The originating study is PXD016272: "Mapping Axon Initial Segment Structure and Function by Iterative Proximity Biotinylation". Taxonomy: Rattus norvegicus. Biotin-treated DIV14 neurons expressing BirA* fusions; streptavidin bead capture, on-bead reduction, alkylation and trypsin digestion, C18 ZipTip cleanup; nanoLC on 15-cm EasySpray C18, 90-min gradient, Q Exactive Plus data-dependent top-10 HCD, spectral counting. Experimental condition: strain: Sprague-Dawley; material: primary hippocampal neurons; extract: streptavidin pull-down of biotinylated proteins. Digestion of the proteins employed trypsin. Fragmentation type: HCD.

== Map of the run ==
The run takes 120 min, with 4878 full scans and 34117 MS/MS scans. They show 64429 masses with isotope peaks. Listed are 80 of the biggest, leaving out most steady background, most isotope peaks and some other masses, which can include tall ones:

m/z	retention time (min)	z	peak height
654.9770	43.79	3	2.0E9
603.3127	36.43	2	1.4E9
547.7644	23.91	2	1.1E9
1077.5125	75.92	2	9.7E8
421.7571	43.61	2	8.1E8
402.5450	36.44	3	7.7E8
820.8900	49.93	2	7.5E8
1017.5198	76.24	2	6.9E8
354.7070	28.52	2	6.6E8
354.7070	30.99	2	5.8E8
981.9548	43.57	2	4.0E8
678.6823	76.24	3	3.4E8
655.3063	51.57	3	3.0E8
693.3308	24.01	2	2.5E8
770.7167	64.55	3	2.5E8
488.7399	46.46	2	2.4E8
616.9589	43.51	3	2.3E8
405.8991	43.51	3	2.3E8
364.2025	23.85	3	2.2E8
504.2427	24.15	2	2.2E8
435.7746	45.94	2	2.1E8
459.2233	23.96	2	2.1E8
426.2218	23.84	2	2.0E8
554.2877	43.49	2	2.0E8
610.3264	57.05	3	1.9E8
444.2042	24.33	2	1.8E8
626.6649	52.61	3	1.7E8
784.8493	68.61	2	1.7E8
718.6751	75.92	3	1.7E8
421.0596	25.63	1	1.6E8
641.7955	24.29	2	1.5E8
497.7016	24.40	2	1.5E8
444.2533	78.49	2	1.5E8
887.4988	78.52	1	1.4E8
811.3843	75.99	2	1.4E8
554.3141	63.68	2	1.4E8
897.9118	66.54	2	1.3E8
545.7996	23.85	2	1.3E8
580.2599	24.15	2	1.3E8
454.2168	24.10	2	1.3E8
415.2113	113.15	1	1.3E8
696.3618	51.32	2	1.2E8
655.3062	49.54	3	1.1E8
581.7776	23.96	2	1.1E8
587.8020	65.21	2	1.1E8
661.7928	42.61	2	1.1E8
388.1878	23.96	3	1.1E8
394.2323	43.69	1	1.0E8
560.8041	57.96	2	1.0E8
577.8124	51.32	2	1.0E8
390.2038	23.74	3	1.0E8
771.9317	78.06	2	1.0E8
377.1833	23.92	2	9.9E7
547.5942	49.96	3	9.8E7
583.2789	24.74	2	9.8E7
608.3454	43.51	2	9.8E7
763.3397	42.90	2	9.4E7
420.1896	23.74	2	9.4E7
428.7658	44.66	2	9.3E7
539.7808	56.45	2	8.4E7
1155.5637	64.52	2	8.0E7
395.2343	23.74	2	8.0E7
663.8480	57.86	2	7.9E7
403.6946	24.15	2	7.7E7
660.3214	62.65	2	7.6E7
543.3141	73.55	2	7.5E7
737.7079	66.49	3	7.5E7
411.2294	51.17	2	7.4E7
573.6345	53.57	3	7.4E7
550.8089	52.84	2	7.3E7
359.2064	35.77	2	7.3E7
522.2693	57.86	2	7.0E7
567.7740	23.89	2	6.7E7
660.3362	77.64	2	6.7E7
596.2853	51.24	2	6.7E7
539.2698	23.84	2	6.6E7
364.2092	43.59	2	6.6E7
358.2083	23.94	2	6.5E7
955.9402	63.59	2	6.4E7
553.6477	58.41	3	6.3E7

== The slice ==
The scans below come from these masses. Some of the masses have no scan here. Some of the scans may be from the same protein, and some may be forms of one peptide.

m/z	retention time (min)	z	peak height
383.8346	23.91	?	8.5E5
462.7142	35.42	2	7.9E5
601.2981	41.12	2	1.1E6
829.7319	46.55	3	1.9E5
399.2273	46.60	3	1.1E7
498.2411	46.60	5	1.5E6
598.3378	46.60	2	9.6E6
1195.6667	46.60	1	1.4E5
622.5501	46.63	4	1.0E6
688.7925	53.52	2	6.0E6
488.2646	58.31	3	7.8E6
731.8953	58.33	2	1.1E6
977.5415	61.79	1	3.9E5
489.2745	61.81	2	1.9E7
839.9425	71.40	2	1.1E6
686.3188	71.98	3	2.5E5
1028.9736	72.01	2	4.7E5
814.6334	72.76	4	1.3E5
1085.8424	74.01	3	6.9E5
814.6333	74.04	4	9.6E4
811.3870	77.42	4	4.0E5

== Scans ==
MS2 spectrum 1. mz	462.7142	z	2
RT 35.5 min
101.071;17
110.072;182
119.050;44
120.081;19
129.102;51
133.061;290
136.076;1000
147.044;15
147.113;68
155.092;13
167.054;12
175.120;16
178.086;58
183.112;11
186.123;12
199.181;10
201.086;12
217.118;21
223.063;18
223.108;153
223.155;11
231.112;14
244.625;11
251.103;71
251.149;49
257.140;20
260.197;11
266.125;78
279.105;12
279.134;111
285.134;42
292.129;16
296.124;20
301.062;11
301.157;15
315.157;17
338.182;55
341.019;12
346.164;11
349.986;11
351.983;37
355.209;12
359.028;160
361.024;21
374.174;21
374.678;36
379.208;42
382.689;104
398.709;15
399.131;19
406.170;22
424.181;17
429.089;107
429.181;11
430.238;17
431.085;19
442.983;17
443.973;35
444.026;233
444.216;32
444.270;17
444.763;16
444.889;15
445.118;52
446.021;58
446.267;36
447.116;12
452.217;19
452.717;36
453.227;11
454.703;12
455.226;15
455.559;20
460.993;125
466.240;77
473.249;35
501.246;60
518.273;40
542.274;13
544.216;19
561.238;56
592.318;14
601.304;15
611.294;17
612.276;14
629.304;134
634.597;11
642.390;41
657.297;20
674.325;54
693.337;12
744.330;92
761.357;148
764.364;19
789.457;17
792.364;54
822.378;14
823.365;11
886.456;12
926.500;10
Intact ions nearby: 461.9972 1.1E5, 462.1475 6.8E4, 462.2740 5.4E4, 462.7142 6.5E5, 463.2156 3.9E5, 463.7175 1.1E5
Fragment ions: 133.061 is y1 +N, 296.124 is y2 +Y, 424.181 is y3 +Q, 561.238 is y4 +H, 674.325 is y5 +L, 761.357 is y6 +S, 251.103 is b2 +YS, 501.246 is b4 +LH, 629.304 is b5 +Q, 315.157 is b5^2+, 792.364 is b6 +Y, 406.170 is y3-18, 544.216 is y4-17, 657.297 is y5-17, 744.330 is y6-17, 611.294 is b5-18, 612.276 is b5-17, 223.108 is a2, 473.249 is a4, 223.155 is int. LH-28, 251.149 is int. LH, 266.125 is int. HQ, 292.129 is int. QY, 338.182 is int. SLH, 379.208 is int. LHQ, 466.240 is int. SLHQ, 542.274 is int. LHQY, 101.071 is Imm-Q, 110.072 is Imm-H, 136.076 is Imm-Y
Potential peptides:
  YSLHQYN (prob. 0.99)

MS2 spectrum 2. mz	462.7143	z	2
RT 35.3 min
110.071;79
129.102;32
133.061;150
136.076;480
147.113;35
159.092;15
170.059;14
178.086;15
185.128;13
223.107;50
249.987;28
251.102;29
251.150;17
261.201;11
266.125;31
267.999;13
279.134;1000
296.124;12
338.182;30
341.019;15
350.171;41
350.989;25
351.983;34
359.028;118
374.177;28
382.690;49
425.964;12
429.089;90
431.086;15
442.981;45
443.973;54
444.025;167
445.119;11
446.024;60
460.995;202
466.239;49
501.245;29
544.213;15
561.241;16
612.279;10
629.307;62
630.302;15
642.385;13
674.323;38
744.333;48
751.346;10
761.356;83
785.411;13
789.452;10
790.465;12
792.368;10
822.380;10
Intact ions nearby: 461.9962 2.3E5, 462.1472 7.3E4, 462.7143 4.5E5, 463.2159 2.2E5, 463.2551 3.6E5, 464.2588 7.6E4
Same precursor as scan 1 and at about the same time. Shared peaks include scan 1's b4, b5, b6, y1, y2, y4, y5 and y6.
Fragment ions: 133.061 is y1 +N, 296.124 is y2 +Y, 561.241 is y4 +HQ, 674.323 is y5 +L, 761.356 is y6 +S, 251.102 is b2 +YS, 501.245 is b4 +LH, 629.307 is b5 +Q, 792.368 is b6 +Y, 544.213 is y4-17, 744.333 is y6-17, 612.279 is b5-17, 223.107 is a2, 338.182 is int. SLH, 466.239 is int. SLHQ, 110.071 is Imm-H, 136.076 is Imm-Y
Potential peptides:
  YSLHQYN (prob. 0.99)

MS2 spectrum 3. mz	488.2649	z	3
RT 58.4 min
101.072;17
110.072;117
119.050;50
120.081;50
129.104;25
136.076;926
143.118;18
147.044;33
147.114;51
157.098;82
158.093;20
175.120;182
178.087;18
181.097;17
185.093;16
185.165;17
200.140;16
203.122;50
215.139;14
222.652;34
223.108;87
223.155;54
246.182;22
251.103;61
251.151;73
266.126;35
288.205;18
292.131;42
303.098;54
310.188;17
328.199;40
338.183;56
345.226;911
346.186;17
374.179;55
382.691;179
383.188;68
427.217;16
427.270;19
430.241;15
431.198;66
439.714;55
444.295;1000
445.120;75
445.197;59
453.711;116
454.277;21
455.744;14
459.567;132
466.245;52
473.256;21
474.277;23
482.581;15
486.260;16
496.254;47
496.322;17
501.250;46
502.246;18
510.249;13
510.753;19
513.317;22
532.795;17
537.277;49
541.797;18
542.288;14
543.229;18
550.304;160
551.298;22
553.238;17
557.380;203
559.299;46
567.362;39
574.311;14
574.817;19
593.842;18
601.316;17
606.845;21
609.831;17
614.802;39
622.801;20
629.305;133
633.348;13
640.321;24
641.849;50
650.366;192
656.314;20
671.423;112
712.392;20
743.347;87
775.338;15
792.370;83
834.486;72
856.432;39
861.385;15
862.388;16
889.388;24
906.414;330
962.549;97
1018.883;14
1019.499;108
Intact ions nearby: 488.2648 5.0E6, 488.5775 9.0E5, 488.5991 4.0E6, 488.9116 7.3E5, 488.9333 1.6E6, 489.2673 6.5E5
Compared with scan 2, this peptide measures about 538.36 Da heavier. Recurring here: scan 2's b2, b4, b5 and b6. Shifted by that mass: that scan's y1 to 671.423 (y6 here), y2 to 834.486 (y7 here).
Fragment ions: 175.120 is y1 +R, 288.205 is y2 +L, 345.226 is y3 +G, 444.295 is y4 +V, 222.652 is y4^2+, 557.380 is y5 +I, 671.423 is y6 +N, 834.486 is y7 +Y, 962.549 is y8 +Q, 550.304 is y9^2+ +H, 606.845 is y10^2+ +L, 650.366 is y11^2+ +S, 251.103 is b2 +YS, 501.250 is b4 +LH, 629.305 is b5 +Q, 792.370 is b6 +Y, 906.414 is b7 +N, 453.711 is b7^2+, 1019.499 is b8 +I, 510.249 is b8^2+, 158.093 is y1-17, 328.199 is y3-17, 427.270 is y4-17, 541.797 is y9-17^2+, 641.849 is y11-17^2+, 775.338 is b6-17, 889.388 is b7-17, 445.197 is b7-17^2+, 223.108 is a2, 473.256 is a4, 129.104 is int. VG-28, 157.098 is int. VG, 223.155 is int. LH-28, 251.151 is int. LH, 266.126 is int. HQ, 292.131 is int. QY, 338.183 is int. SLH, 466.245 is int. SLHQ, 543.229 is int. HQYN, 101.072 is Imm-Q, 110.072 is Imm-H, 136.076 is Imm-Y
Potential peptides:
  YSLHQYNIVGLR (prob. 0.99)

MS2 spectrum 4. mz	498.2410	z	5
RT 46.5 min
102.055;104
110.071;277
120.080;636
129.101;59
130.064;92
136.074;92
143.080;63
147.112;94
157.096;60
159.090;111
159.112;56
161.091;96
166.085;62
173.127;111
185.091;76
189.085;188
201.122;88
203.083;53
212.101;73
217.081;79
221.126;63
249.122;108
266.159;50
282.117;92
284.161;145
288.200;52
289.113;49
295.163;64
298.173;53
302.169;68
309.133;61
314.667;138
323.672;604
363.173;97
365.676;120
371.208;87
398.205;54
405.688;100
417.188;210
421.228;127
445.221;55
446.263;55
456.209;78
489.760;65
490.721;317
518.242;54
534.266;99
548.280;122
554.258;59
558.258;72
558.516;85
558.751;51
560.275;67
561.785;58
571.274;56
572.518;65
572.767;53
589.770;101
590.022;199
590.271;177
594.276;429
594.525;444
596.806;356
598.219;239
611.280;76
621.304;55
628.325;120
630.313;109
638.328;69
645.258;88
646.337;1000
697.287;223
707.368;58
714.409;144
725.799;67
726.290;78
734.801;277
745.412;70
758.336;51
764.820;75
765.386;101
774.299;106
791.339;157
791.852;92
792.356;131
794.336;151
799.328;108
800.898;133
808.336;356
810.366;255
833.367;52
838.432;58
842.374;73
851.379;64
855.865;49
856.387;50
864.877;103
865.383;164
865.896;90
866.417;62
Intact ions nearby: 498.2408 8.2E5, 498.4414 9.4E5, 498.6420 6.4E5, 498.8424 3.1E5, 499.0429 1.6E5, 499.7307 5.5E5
Fragment ions: 147.112 is y1 +K, 421.228 is y3 +HH, 646.337 is y5 +PQ, 323.672 is y5^2+, 561.785 is y9^2+, 630.313 is y10^2+ +H, 765.386 is y13^2+ +GNV, 800.898 is y14^2+ +A, 534.266 is y14^3+, 201.122 is b2 +LS, 611.280 is b6, 758.336 is b7 +F, 791.339 is b15^2+, 864.877 is b16^2+ +F, 129.101 is y1-18, 266.159 is y2-18, 621.304 is y10-18^2+, 855.865 is b16-18^2+, 173.127 is a2, 282.117 is int. SGH, 363.173 is int. PQH, 102.055 is Imm-E, 110.071 is Imm-H, 120.080 is Imm-F, 865.383 is b16^2+ isotope
Potential peptides:
  LSGHSEFEAGNVHTDFIPQHHK (prob. 0.99)

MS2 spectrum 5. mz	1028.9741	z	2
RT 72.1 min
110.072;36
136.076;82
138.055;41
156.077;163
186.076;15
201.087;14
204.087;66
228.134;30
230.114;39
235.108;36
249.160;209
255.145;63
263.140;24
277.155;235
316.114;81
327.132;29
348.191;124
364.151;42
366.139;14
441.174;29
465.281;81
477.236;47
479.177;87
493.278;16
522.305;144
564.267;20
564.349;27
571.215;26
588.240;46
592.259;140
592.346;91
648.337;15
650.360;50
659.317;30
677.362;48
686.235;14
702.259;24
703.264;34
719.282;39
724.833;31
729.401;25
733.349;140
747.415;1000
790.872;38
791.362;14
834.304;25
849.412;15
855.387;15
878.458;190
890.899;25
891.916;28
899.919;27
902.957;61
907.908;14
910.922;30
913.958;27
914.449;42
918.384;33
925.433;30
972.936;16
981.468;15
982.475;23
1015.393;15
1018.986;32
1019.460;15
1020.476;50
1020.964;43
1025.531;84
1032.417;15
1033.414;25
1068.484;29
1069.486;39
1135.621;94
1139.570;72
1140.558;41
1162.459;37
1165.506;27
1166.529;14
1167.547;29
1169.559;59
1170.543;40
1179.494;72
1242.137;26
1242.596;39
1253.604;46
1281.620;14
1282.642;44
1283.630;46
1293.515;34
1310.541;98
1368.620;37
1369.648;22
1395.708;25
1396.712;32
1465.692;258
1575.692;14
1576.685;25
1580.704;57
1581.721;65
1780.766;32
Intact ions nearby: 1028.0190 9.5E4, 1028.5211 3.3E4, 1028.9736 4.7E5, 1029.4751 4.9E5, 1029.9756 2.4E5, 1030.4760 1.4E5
Fragment ions: 156.077 is y1 +H, 255.145 is y2 +V, 465.281 is y4 +PL, 522.305 is y5 +G, 650.360 is y7 +GA, 747.415 is y8 +P, 878.458 is y9 +M, 1025.531 is y10 +F, 1139.570 is y11 +N, 1253.604 is y12 +N, 1368.620 is y13 +D, 1465.692 is y14 +P, 733.349 is y14^2+, 1580.704 is y15 +D, 790.872 is y15^2+, 855.387 is y16^2+ +E, 1780.766 is y17 +A, 890.899 is y17^2+, 277.155 is b2 +IY, 348.191 is b3 +A, 477.236 is b4 +E, 592.259 is b5 +D, 918.384 is b8 +PDN, 1032.417 is b9 +N, 1179.494 is b10 +F, 1310.541 is b11 +M, 724.833 is y14-17^2+, 1015.393 is b9-17, 1162.459 is b10-17, 1293.515 is b11-17, 249.160 is a2, 564.267 is a5, 1020.476 is p-17^2+, 201.087 is int. AE, 235.108 is int. YA, 316.114 is int. AED, 327.132 is int. PDN, 364.151 is int. YAE, 441.174 is int. PDNN, 479.177 is int. YAED, 493.278 is int. PGAGPL, 588.240 is int. PDNNF, 719.282 is int. PDNNFM, 110.072 is Imm-H, 136.076 is Imm-Y, 1581.721 is y15 isotope
Potential peptides:
  IYAEDPDNNFMPGAGPLVH (prob. 0.99)

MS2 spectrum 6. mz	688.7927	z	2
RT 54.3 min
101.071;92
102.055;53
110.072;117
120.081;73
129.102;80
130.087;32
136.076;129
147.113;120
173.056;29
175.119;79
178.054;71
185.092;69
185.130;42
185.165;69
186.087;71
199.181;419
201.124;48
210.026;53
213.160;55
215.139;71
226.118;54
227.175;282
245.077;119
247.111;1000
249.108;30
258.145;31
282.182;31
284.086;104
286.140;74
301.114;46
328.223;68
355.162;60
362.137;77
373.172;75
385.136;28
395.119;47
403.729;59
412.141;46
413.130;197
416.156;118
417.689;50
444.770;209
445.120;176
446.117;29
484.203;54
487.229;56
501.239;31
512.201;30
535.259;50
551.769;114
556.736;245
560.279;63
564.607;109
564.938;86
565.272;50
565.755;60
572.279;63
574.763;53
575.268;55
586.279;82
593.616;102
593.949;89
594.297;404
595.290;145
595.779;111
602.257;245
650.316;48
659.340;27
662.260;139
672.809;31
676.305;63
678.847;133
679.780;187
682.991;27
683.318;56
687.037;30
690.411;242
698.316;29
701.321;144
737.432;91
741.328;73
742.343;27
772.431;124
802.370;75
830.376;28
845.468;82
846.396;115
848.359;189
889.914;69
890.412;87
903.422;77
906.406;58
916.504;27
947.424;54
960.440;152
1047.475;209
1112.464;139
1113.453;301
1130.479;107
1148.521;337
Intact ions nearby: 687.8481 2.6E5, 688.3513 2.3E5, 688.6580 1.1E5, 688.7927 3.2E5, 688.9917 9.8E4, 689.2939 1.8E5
Fragment ions: 247.111 is y2 +PM, 362.137 is y3 +D, 662.260 is y5 +HY, 848.359 is y7 +SV, 947.424 is y8 +V, 186.087 is b2 +QG, 301.114 is b3 +D, 1130.479 is b10, 284.086 is b3-17, 413.130 is b4-17, 512.201 is b5-17, 417.689 is b8-18^2+, 1112.464 is b10-18, 1113.453 is b10-17, 556.736 is b10-18^2+, 101.071 is a1, 416.156 is int. HYD, 487.229 is int. SVHY, 102.055 is Imm-E, 110.072 is Imm-H, 136.076 is Imm-Y
Potential peptides:
  QGDEVSVHYDPM (prob. 0.99)

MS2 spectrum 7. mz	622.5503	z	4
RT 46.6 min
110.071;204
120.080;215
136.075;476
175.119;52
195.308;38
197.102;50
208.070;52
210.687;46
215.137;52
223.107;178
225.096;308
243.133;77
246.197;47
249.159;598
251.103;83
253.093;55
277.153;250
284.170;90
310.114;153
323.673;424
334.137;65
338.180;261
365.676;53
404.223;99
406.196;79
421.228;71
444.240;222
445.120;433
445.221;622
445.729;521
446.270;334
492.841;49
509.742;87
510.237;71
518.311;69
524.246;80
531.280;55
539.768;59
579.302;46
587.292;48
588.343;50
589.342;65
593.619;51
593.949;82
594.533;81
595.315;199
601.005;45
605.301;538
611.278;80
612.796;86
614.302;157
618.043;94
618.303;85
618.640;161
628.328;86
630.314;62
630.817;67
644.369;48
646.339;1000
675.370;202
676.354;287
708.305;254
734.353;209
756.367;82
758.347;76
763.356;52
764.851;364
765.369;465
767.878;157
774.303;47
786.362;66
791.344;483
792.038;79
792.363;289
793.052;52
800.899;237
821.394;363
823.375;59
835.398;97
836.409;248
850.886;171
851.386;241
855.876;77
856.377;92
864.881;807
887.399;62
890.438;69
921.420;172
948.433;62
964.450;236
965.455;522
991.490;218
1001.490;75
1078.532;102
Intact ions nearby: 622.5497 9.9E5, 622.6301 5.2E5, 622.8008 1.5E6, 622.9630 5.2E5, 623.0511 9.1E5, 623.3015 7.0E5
The same neutral mass as scan 4, at another charge and at about the same time. The peaks in common include scan 4's b15^2+, b16^2+, y3, y5, y5^2+, y10^2+, y13^2+ and y14^2+.
Fragment ions: 284.170 is y2 +HK, 421.228 is y3 +H, 646.339 is y5 +PQ, 323.673 is y5^2+, 630.314 is y10^2+, 765.369 is y13^2+ +GNV, 800.899 is y14^2+ +A, 792.038 is y21^3+, 611.278 is b6, 758.347 is b7 +F, 887.399 is b8 +E, 791.344 is b15^2+, 864.881 is b16^2+ +F, 921.420 is b17^2+ +I, 531.280 is y4-18, 756.367 is y13-18^2+, 855.876 is b16-18^2+, 856.377 is b16-17^2+, 618.043 is p-18^4+, 618.303 is p-17^4+, 338.180 is int. VHT, 110.071 is Imm-H, 120.080 is Imm-F, 630.817 is y10^2+ isotope
Potential peptides:
  LSGHSEFEAGNVHTDFIPQHHK (prob. 0.99)

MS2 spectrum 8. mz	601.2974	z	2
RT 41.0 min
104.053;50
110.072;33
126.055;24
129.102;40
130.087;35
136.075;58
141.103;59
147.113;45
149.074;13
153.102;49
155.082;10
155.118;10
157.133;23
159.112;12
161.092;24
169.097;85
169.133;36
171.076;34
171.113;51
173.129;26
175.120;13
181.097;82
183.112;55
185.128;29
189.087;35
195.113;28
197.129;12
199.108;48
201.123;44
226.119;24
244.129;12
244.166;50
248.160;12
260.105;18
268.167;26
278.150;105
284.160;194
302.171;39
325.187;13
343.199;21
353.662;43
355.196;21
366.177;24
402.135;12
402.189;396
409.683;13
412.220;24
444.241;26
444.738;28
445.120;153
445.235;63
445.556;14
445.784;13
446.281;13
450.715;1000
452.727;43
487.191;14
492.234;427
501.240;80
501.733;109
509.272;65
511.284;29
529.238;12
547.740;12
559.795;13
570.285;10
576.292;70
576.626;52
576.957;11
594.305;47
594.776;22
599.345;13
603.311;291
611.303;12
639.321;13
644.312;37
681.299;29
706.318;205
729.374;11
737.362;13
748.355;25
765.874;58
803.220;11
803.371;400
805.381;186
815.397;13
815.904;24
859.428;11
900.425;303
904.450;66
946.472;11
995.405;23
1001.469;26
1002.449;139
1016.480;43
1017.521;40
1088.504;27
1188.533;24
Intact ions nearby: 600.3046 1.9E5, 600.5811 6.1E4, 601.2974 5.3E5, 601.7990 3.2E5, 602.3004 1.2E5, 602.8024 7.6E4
Fragment ions: 175.120 is y1 +R, 706.318 is y6, 353.662 is y6^2+, 803.371 is y7 +P, 402.189 is y7^2+, 900.425 is y8 +P, 450.715 is y8^2+, 1001.469 is y9 +T, 501.240 is y9^2+, 1088.504 is y10 +S, 201.123 is b2 +LS, 302.171 is b3 +T, 492.234 is y9-18^2+, 183.112 is b2-18, 284.160 is b3-18, 173.129 is a2, 161.092 is int. ST-28, 171.076 is int. ST-18, 171.113 is int. TP-28, 181.097 is int. TP-18, 189.087 is int. ST, 195.113 is int. PP, 199.108 is int. TP, 104.053 is Imm-M
Potential peptides:
  LSTPPPDMSTR (prob. 0.99)

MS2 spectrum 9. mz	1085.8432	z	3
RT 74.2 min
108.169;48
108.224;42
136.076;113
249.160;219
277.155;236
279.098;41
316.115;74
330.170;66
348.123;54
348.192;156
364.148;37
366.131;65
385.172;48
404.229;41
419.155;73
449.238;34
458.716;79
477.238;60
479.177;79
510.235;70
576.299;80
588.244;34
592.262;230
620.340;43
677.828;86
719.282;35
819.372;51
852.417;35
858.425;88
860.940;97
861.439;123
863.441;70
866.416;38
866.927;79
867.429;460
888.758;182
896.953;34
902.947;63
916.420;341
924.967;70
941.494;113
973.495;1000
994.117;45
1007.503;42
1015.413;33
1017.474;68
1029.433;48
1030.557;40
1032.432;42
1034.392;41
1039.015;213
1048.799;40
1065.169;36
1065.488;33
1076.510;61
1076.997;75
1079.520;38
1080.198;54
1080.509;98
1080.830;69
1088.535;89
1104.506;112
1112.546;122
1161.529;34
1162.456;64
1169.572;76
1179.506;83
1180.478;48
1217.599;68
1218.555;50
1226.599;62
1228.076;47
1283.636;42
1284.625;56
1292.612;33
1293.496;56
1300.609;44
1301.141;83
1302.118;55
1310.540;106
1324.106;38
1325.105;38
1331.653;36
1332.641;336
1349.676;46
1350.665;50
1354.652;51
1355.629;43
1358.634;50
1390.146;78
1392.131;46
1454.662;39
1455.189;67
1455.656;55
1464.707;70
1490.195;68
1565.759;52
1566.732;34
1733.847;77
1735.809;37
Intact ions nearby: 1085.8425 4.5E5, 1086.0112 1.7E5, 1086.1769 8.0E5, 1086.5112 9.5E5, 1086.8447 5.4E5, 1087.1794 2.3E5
Compared with scan 5, this peptide measures about 1198.57 Da heavier. The peaks in common include scan 5's b2, b3, b4, b5, b9, b10 and b11. Moved by the same mass, divided by the ion's charge: scan 5's y1 to 1354.652 (y12 here), y14^2+ to 1332.641 (y25^2+ here), y15^2+ to 1390.146 (y26^2+ here), y16^2+ to 1454.662 (y27^2+ here), y17^2+ to 1490.195 (y28^2+ here).
Fragment ions: 510.235 is y4, 819.372 is y7 +PPD, 916.420 is y8 +P, 458.716 is y8^2+, 1017.474 is y9 +T, 1104.506 is y10 +S, 1217.599 is y11 +L, 1354.652 is y12 +H, 677.828 is y12^2+, 860.940 is y16^2+, 924.967 is y18^2+ +GA, 973.495 is y19^2+ +P, 1039.015 is y20^2+ +M, 1112.546 is y21^2+ +F, 1169.572 is y22^2+ +N, 1226.599 is y23^2+ +N, 1332.641 is y25^2+ +PD, 1390.146 is y26^2+ +D, 1454.662 is y27^2+ +E, 1490.195 is y28^2+ +A, 277.155 is b2 +IY, 348.192 is b3 +A, 477.238 is b4 +E, 592.262 is b5 +D, 1032.432 is b9, 1179.506 is b10 +F, 1310.540 is b11 +M, 1076.510 is b20^2+, 852.417 is y16-17^2+, 941.494 is y19-64^2+, 1324.106 is y25-17^2+, 1015.413 is b9-17, 1162.456 is b10-17, 1293.496 is b11-17, 1161.529 is b22-18^2+, 249.160 is a2, 449.238 is a4, 316.115 is int. AED, 479.177 is int. YAED, 588.244 is int. PDNNF, 719.282 is int. PDNNFM, 136.076 is Imm-Y, 861.439 is y16^2+ isotope
Potential peptides:
  IYAEDPDNNFMPGAGPLVHLSTPPPDM(+15.99)STR (prob. 0.99)

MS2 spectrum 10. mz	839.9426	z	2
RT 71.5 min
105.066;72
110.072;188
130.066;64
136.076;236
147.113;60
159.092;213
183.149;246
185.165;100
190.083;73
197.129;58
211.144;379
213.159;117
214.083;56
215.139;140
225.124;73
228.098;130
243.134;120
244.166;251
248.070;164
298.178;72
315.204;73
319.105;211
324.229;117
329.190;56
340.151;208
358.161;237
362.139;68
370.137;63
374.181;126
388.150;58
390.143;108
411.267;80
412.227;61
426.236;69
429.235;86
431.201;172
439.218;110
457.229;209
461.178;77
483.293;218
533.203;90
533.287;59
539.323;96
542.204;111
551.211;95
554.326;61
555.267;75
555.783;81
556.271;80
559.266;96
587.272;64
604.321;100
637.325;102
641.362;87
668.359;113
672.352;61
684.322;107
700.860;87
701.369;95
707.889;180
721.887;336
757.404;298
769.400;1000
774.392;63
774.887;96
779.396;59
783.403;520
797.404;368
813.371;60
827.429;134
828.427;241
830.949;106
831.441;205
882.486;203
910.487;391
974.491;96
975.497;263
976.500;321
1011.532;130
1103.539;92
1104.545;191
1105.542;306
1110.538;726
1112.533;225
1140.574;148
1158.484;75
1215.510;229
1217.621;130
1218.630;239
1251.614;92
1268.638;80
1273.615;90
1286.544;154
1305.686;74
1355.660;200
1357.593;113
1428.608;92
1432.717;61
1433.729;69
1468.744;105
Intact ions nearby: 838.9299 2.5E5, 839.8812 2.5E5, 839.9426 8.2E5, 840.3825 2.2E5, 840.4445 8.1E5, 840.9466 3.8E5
Fragment ions: 374.181 is y3 +HAF, 431.201 is y4 +G, 559.266 is y5 +Q, 672.352 is y6 +L, 769.400 is y7 +P, 882.486 is y8 +I, 1011.532 is y9 +E, 1140.574 is y10 +E, 1268.638 is y11 +Q, 1355.660 is y12 +S, 1468.744 is y13 +L, 783.403 is y14^2+ +P, 211.144 is b2 +IP, 324.229 is b3 +L, 411.267 is b4 +S, 539.323 is b5 +Q, 668.359 is b6 +E, 797.404 is b7 +E, 910.487 is b8 +I, 1305.686 is b12, 721.887 is b13^2+ +H, 757.404 is b14^2+ +A, 1251.614 is y11-17, 774.392 is y14-18^2+, 774.887 is y14-17^2+, 779.396 is b7-18, 183.149 is a2, 830.949 is p-18^2+, 831.441 is p-17^2+, 298.178 is int. PLS, 426.236 is int. PLSQ, 533.287 is int. PLQGH, 604.321 is int. PLQGHA, 684.322 is int. PLSQEE, 110.072 is Imm-H
Potential peptides:
  IPLSQEEIPLQGHAF (prob. 0.99)

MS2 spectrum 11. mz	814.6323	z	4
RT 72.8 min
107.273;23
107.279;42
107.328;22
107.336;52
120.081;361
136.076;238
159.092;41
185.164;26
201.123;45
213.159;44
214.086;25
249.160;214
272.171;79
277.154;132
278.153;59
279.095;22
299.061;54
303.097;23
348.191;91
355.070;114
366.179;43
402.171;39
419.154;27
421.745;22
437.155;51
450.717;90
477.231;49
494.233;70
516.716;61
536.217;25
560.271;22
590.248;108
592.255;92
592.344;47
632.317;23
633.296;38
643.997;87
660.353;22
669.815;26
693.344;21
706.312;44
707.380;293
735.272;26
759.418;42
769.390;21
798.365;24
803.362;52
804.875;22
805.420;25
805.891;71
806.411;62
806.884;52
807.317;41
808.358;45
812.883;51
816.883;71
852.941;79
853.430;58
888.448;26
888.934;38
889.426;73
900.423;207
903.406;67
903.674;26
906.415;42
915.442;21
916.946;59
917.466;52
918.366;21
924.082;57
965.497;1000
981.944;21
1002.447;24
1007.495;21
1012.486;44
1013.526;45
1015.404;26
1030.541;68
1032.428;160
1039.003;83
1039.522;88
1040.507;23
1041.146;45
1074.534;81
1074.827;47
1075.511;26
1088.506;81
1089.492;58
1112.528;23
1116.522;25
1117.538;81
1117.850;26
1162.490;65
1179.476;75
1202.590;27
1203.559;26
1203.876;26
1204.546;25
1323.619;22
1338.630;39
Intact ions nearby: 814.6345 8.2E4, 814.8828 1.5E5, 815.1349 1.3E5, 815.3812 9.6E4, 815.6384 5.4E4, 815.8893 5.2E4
Same neutral mass as scan 9, at another charge. A modification may sit on another residue here, which would move the fragments between the two sites. Shared peaks include that scan's b2, b3, b4, b5, b9, y20^2+ and y21^2+.
Fragment ions: 494.233 is y4, 706.312 is y6 +PD, 803.362 is y7 +P, 900.423 is y8 +P, 450.717 is y8^2+, 1088.506 is y10 +ST, 1338.630 is y12 +HL, 669.815 is y12^2+, 852.941 is y16^2+, 888.448 is y17^2+ +A, 916.946 is y18^2+ +G, 965.497 is y19^2+ +P, 643.997 is y19^3+, 1039.003 is y20^2+ +M(+15.99), 1112.528 is y21^2+ +F, 277.154 is b2 +IY, 348.191 is b3 +A, 477.231 is b4 +E, 592.255 is b5 +D, 918.366 is b8 +PDN, 1032.428 is b9 +N, 1179.476 is b10 +F, 1323.619 is y25-18^2+, 1015.404 is b9-17, 1162.490 is b10-17, 1075.511 is b20-18^2+, 249.160 is a2, 185.164 is int. LV-28, 201.123 is int. LS, 213.159 is int. LV, 735.272 is int. PDNNFM(+15.99), 120.081 is Imm-F, 136.076 is Imm-Y
Potential peptides:
  IYAEDPDNNFM(+15.99)PGAGPLVHLSTPPPDMSTR (prob. 0.99)

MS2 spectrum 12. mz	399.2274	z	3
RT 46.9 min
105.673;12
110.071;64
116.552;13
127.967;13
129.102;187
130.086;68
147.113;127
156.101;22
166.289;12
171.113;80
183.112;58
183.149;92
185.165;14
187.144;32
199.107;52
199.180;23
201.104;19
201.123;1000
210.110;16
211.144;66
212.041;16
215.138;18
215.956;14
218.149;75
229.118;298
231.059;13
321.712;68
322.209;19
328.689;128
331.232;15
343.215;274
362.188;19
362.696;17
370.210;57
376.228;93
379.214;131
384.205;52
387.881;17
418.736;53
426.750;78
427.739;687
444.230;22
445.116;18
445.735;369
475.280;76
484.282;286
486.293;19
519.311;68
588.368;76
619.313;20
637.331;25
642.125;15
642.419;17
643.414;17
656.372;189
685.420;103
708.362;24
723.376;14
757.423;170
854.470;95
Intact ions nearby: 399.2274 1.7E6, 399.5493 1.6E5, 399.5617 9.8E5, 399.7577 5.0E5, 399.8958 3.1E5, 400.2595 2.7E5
Fragment ions: 147.113 is y1 +K, 218.149 is y2 +A, 331.232 is y3 +I, 519.311 is y5 +ST, 656.372 is y6 +H, 328.689 is y6^2+, 757.423 is y7 +T, 379.214 is y7^2+, 854.470 is y8 +P, 427.739 is y8^2+, 484.282 is y9^2+ +L, 229.118 is b2 +DL, 129.102 is y1-18, 130.086 is y1-17, 370.210 is y7-18^2+, 418.736 is y8-18^2+, 475.280 is y9-18^2+, 201.123 is a2, 171.113 is int. PT-28, 183.149 is int. LP-28, 187.144 is int. TI-28, 199.107 is int. PT, 211.144 is int. LP, 215.138 is int. TI, 637.331 is int. PTHSTI, 110.071 is Imm-H
Potential peptides:
  DLLPTHSTIAK (prob. 0.99)

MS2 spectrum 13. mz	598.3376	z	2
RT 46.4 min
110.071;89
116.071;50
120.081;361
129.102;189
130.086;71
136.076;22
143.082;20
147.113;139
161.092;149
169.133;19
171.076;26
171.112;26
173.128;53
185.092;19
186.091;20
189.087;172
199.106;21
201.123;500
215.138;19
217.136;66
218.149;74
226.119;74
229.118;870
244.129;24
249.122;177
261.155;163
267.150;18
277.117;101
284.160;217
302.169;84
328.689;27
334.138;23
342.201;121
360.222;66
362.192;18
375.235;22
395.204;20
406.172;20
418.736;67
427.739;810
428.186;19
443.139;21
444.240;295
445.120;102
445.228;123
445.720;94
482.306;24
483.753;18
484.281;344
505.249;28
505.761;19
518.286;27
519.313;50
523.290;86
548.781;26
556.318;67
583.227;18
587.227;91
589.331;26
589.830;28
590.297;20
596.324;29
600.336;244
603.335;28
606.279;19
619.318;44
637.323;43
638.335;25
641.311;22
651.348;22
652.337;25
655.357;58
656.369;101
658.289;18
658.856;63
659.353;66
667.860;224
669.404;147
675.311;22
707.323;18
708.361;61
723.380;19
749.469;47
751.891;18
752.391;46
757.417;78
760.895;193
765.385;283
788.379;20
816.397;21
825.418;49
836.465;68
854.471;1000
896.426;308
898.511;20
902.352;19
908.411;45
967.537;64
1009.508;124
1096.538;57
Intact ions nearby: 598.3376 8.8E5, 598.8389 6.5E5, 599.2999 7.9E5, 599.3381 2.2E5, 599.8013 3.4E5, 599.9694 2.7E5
Same neutral mass as scan 12, in a different charge state and at about the same time. The peaks in common include scan 12's y2, y5, y6, y6^2+, y7, y8, y8^2+ and y9^2+.
Fragment ions: 147.113 is y1 +K, 218.149 is y2 +A, 519.313 is y5 +STI, 656.369 is y6 +H, 328.689 is y6^2+, 757.417 is y7 +T, 854.471 is y8 +P, 427.739 is y8^2+, 484.281 is y9^2+ +L, 229.118 is b2 +DL, 342.201 is b3 +L, 129.102 is y1-18, 130.086 is y1-17, 836.465 is y8-18, 418.736 is y8-18^2+, 659.353 is b6-18, 201.123 is a2, 589.331 is p-18^2+, 161.092 is int. ST-28, 171.076 is int. ST-18, 171.112 is int. PT-28, 189.087 is int. ST, 199.106 is int. PT, 215.138 is int. TI, 284.160 is int. STI-18, 302.169 is int. STI, 110.071 is Imm-H, 589.830 is p-18^2+ isotope
Potential peptides:
  DLLPTHSTIAK (prob. 0.99)

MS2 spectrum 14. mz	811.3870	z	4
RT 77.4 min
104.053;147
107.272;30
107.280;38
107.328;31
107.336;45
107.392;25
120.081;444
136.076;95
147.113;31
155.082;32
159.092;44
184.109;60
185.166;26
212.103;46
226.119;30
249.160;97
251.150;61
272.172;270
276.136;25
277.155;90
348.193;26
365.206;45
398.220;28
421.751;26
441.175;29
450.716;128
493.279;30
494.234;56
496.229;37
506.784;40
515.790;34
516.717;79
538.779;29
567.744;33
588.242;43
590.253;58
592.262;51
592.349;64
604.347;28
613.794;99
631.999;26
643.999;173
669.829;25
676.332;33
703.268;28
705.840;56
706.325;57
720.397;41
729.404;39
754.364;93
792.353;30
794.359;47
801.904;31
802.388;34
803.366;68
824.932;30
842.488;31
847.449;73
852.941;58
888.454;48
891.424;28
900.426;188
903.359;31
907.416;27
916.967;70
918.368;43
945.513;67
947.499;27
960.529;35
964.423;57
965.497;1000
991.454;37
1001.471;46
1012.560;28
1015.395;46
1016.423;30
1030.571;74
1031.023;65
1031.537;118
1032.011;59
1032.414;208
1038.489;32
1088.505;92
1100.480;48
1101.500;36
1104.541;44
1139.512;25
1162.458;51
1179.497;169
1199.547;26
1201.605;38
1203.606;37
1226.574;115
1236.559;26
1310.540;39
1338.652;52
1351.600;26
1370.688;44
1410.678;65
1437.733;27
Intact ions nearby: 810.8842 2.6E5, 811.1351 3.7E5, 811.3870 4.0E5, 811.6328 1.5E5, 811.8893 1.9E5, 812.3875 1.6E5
Fragment ions: 494.234 is y4, 706.325 is y6 +PD, 803.366 is y7 +P, 900.426 is y8 +P, 450.716 is y8^2+, 1001.471 is y9 +T, 1088.505 is y10 +S, 1201.605 is y11 +L, 1338.652 is y12 +H, 669.829 is y12^2+, 1437.733 is y13 +V, 852.941 is y16^2+ +GPL, 888.454 is y17^2+ +A, 916.967 is y18^2+ +G, 965.497 is y19^2+ +P, 643.999 is y19^3+, 1031.023 is y20^2+ +M, 1104.541 is y21^2+ +F, 277.155 is b2 +IY, 348.193 is b3 +A, 592.262 is b5 +ED, 1032.414 is b9, 1179.497 is b10 +F, 1310.540 is b11 +M, 1015.395 is b9-17, 1162.458 is b10-17, 249.160 is a2, 155.082 is int. PG, 226.119 is int. PGA, 251.150 is int. HL, 441.175 is int. PDNN, 493.279 is int. PGAGPL, 588.242 is int. PDNNF, 104.053 is Imm-M, 120.081 is Imm-F, 136.076 is Imm-Y
Potential peptides:
  IYAEDPDNNFMPGAGPLVHLSTPPPDMSTR via the M+3 peak (prob. 0.99)

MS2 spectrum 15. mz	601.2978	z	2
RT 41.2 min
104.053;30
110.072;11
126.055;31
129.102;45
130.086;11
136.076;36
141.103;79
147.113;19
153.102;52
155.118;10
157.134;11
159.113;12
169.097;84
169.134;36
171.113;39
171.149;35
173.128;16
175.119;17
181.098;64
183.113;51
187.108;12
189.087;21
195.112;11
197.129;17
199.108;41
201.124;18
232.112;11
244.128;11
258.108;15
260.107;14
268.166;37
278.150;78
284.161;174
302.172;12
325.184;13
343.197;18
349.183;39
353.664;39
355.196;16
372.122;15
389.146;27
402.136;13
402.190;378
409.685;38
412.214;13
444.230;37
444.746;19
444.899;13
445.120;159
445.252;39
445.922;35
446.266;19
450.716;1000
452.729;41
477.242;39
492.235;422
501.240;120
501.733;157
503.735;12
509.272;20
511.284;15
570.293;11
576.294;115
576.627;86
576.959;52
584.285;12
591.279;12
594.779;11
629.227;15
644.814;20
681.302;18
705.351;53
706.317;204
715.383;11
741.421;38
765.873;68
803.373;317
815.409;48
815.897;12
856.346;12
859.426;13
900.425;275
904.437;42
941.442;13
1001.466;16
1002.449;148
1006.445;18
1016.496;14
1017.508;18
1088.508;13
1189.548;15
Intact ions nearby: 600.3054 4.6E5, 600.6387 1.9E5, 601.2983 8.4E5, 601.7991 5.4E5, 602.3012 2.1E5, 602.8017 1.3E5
The same precursor as scan 8 and at about the same time. Recurring here: scan 8's y6^2+, y7, y7^2+, y8, y8^2+, y9, y9^2+ and y10.
Fragment ions: 175.119 is y1 +R, 706.317 is y6, 353.664 is y6^2+, 803.373 is y7 +P, 402.190 is y7^2+, 900.425 is y8 +P, 450.716 is y8^2+, 1001.466 is y9 +T, 501.240 is y9^2+, 1088.508 is y10 +S, 201.124 is b2 +LS, 302.172 is b3 +T, 492.235 is y9-18^2+, 183.113 is b2-18, 284.161 is b3-18, 173.128 is a2, 171.113 is int. TP-28, 181.098 is int. TP-18, 189.087 is int. ST, 195.112 is int. PP, 199.108 is int. TP, 104.053 is Imm-M
Potential peptides:
  LSTPPPDMSTR (prob. 0.99)

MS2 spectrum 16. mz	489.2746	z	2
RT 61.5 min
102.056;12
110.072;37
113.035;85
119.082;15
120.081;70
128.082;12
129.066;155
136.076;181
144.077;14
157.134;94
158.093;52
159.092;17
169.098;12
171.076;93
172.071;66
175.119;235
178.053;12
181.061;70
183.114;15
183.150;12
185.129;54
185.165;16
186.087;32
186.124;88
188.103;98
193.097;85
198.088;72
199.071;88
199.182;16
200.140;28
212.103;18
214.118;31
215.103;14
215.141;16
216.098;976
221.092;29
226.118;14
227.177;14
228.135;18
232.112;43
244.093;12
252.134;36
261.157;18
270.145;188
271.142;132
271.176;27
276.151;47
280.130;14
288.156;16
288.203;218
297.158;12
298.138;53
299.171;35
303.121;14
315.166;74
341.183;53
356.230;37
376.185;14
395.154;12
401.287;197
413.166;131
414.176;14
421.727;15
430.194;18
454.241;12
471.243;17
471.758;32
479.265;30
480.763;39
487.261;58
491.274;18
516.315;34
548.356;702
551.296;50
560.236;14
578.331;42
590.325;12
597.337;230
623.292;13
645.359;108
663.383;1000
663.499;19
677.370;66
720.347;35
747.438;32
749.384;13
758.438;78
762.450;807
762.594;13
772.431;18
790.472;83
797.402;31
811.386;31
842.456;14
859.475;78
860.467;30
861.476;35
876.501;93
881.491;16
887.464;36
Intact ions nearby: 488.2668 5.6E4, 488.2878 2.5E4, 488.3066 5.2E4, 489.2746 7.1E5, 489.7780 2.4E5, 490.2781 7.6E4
Fragment ions: 175.119 is y1 +R, 288.203 is y2 +L, 401.287 is y3 +L, 548.356 is y4 +F, 663.383 is y5 +D, 762.450 is y6 +V, 876.501 is y7 +N, 216.098 is b2 +TN, 315.166 is b3 +V, 430.194 is b4 +D, 158.093 is y1-17, 271.176 is y2-17, 859.475 is y7-17, 198.088 is b2-18, 199.071 is b2-17, 297.158 is b3-18, 298.138 is b3-17, 413.166 is b4-17, 560.236 is b5-17, 188.103 is a2, 480.763 is p-17^2+, 186.124 is int. NV-28, 199.182 is int. LL-28, 214.118 is int. NV, 215.103 is int. VD, 227.177 is int. LL, 376.185 is int. DFL, 120.081 is Imm-F
Potential peptides:
  TNVDFLLR (prob. 0.99)

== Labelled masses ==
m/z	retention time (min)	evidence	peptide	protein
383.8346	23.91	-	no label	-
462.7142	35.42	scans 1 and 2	YSLHQYN	Mccc1
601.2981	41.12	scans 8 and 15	LSTPPPDMSTR	Mccc1
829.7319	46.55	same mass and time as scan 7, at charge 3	LSGHSEFEAGNVHTDFIPQHHK	Mccc1
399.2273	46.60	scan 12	DLLPTHSTIAK	Mccc1
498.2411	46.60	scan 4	LSGHSEFEAGNVHTDFIPQHHK	Mccc1
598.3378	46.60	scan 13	DLLPTHSTIAK	Mccc1
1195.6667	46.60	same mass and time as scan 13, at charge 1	DLLPTHSTIAK	Mccc1
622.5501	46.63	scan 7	LSGHSEFEAGNVHTDFIPQHHK	Mccc1
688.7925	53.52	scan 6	QGDEVSVHYDPM	Mccc1
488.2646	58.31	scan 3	YSLHQYNIVGLR	Mccc1
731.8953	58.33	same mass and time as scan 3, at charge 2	YSLHQYNIVGLR	Mccc1
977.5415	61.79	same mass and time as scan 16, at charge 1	TNVDFLLR	Mccc1
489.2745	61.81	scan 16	TNVDFLLR	Mccc1
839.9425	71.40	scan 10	IPLSQEEIPLQGHAF	Mccc1
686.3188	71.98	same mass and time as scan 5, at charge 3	IYAEDPDNNFMPGAGPLVH	Mccc1
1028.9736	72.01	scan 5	IYAEDPDNNFMPGAGPLVH	Mccc1
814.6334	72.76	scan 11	IYAEDPDNNFM(+15.99)PGAGPLVHLSTPPPDMSTR	Mccc1
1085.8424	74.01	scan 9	IYAEDPDNNFMPGAGPLVHLSTPPPDM(+15.99)STR	Mccc1
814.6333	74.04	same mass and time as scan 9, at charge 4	IYAEDPDNNFMPGAGPLVHLSTPPPDM(+15.99)STR	Mccc1
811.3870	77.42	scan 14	IYAEDPDNNFMPGAGPLVHLSTPPPDMSTR via the M+3 peak	Mccc1

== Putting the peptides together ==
- Scans 1, 2, 3, 4, 5, 6, 7, 8, 9, 10, 11, 12, 13, 14, 15 and 16: 10 peptides of Methylcrotonoyl-CoA carboxylase subunit alpha, mitochondrial (Mccc1, Q5I0C3). These scans cover residues 364-378, 382-411, 418-429 and 449-501 of its 715 residues.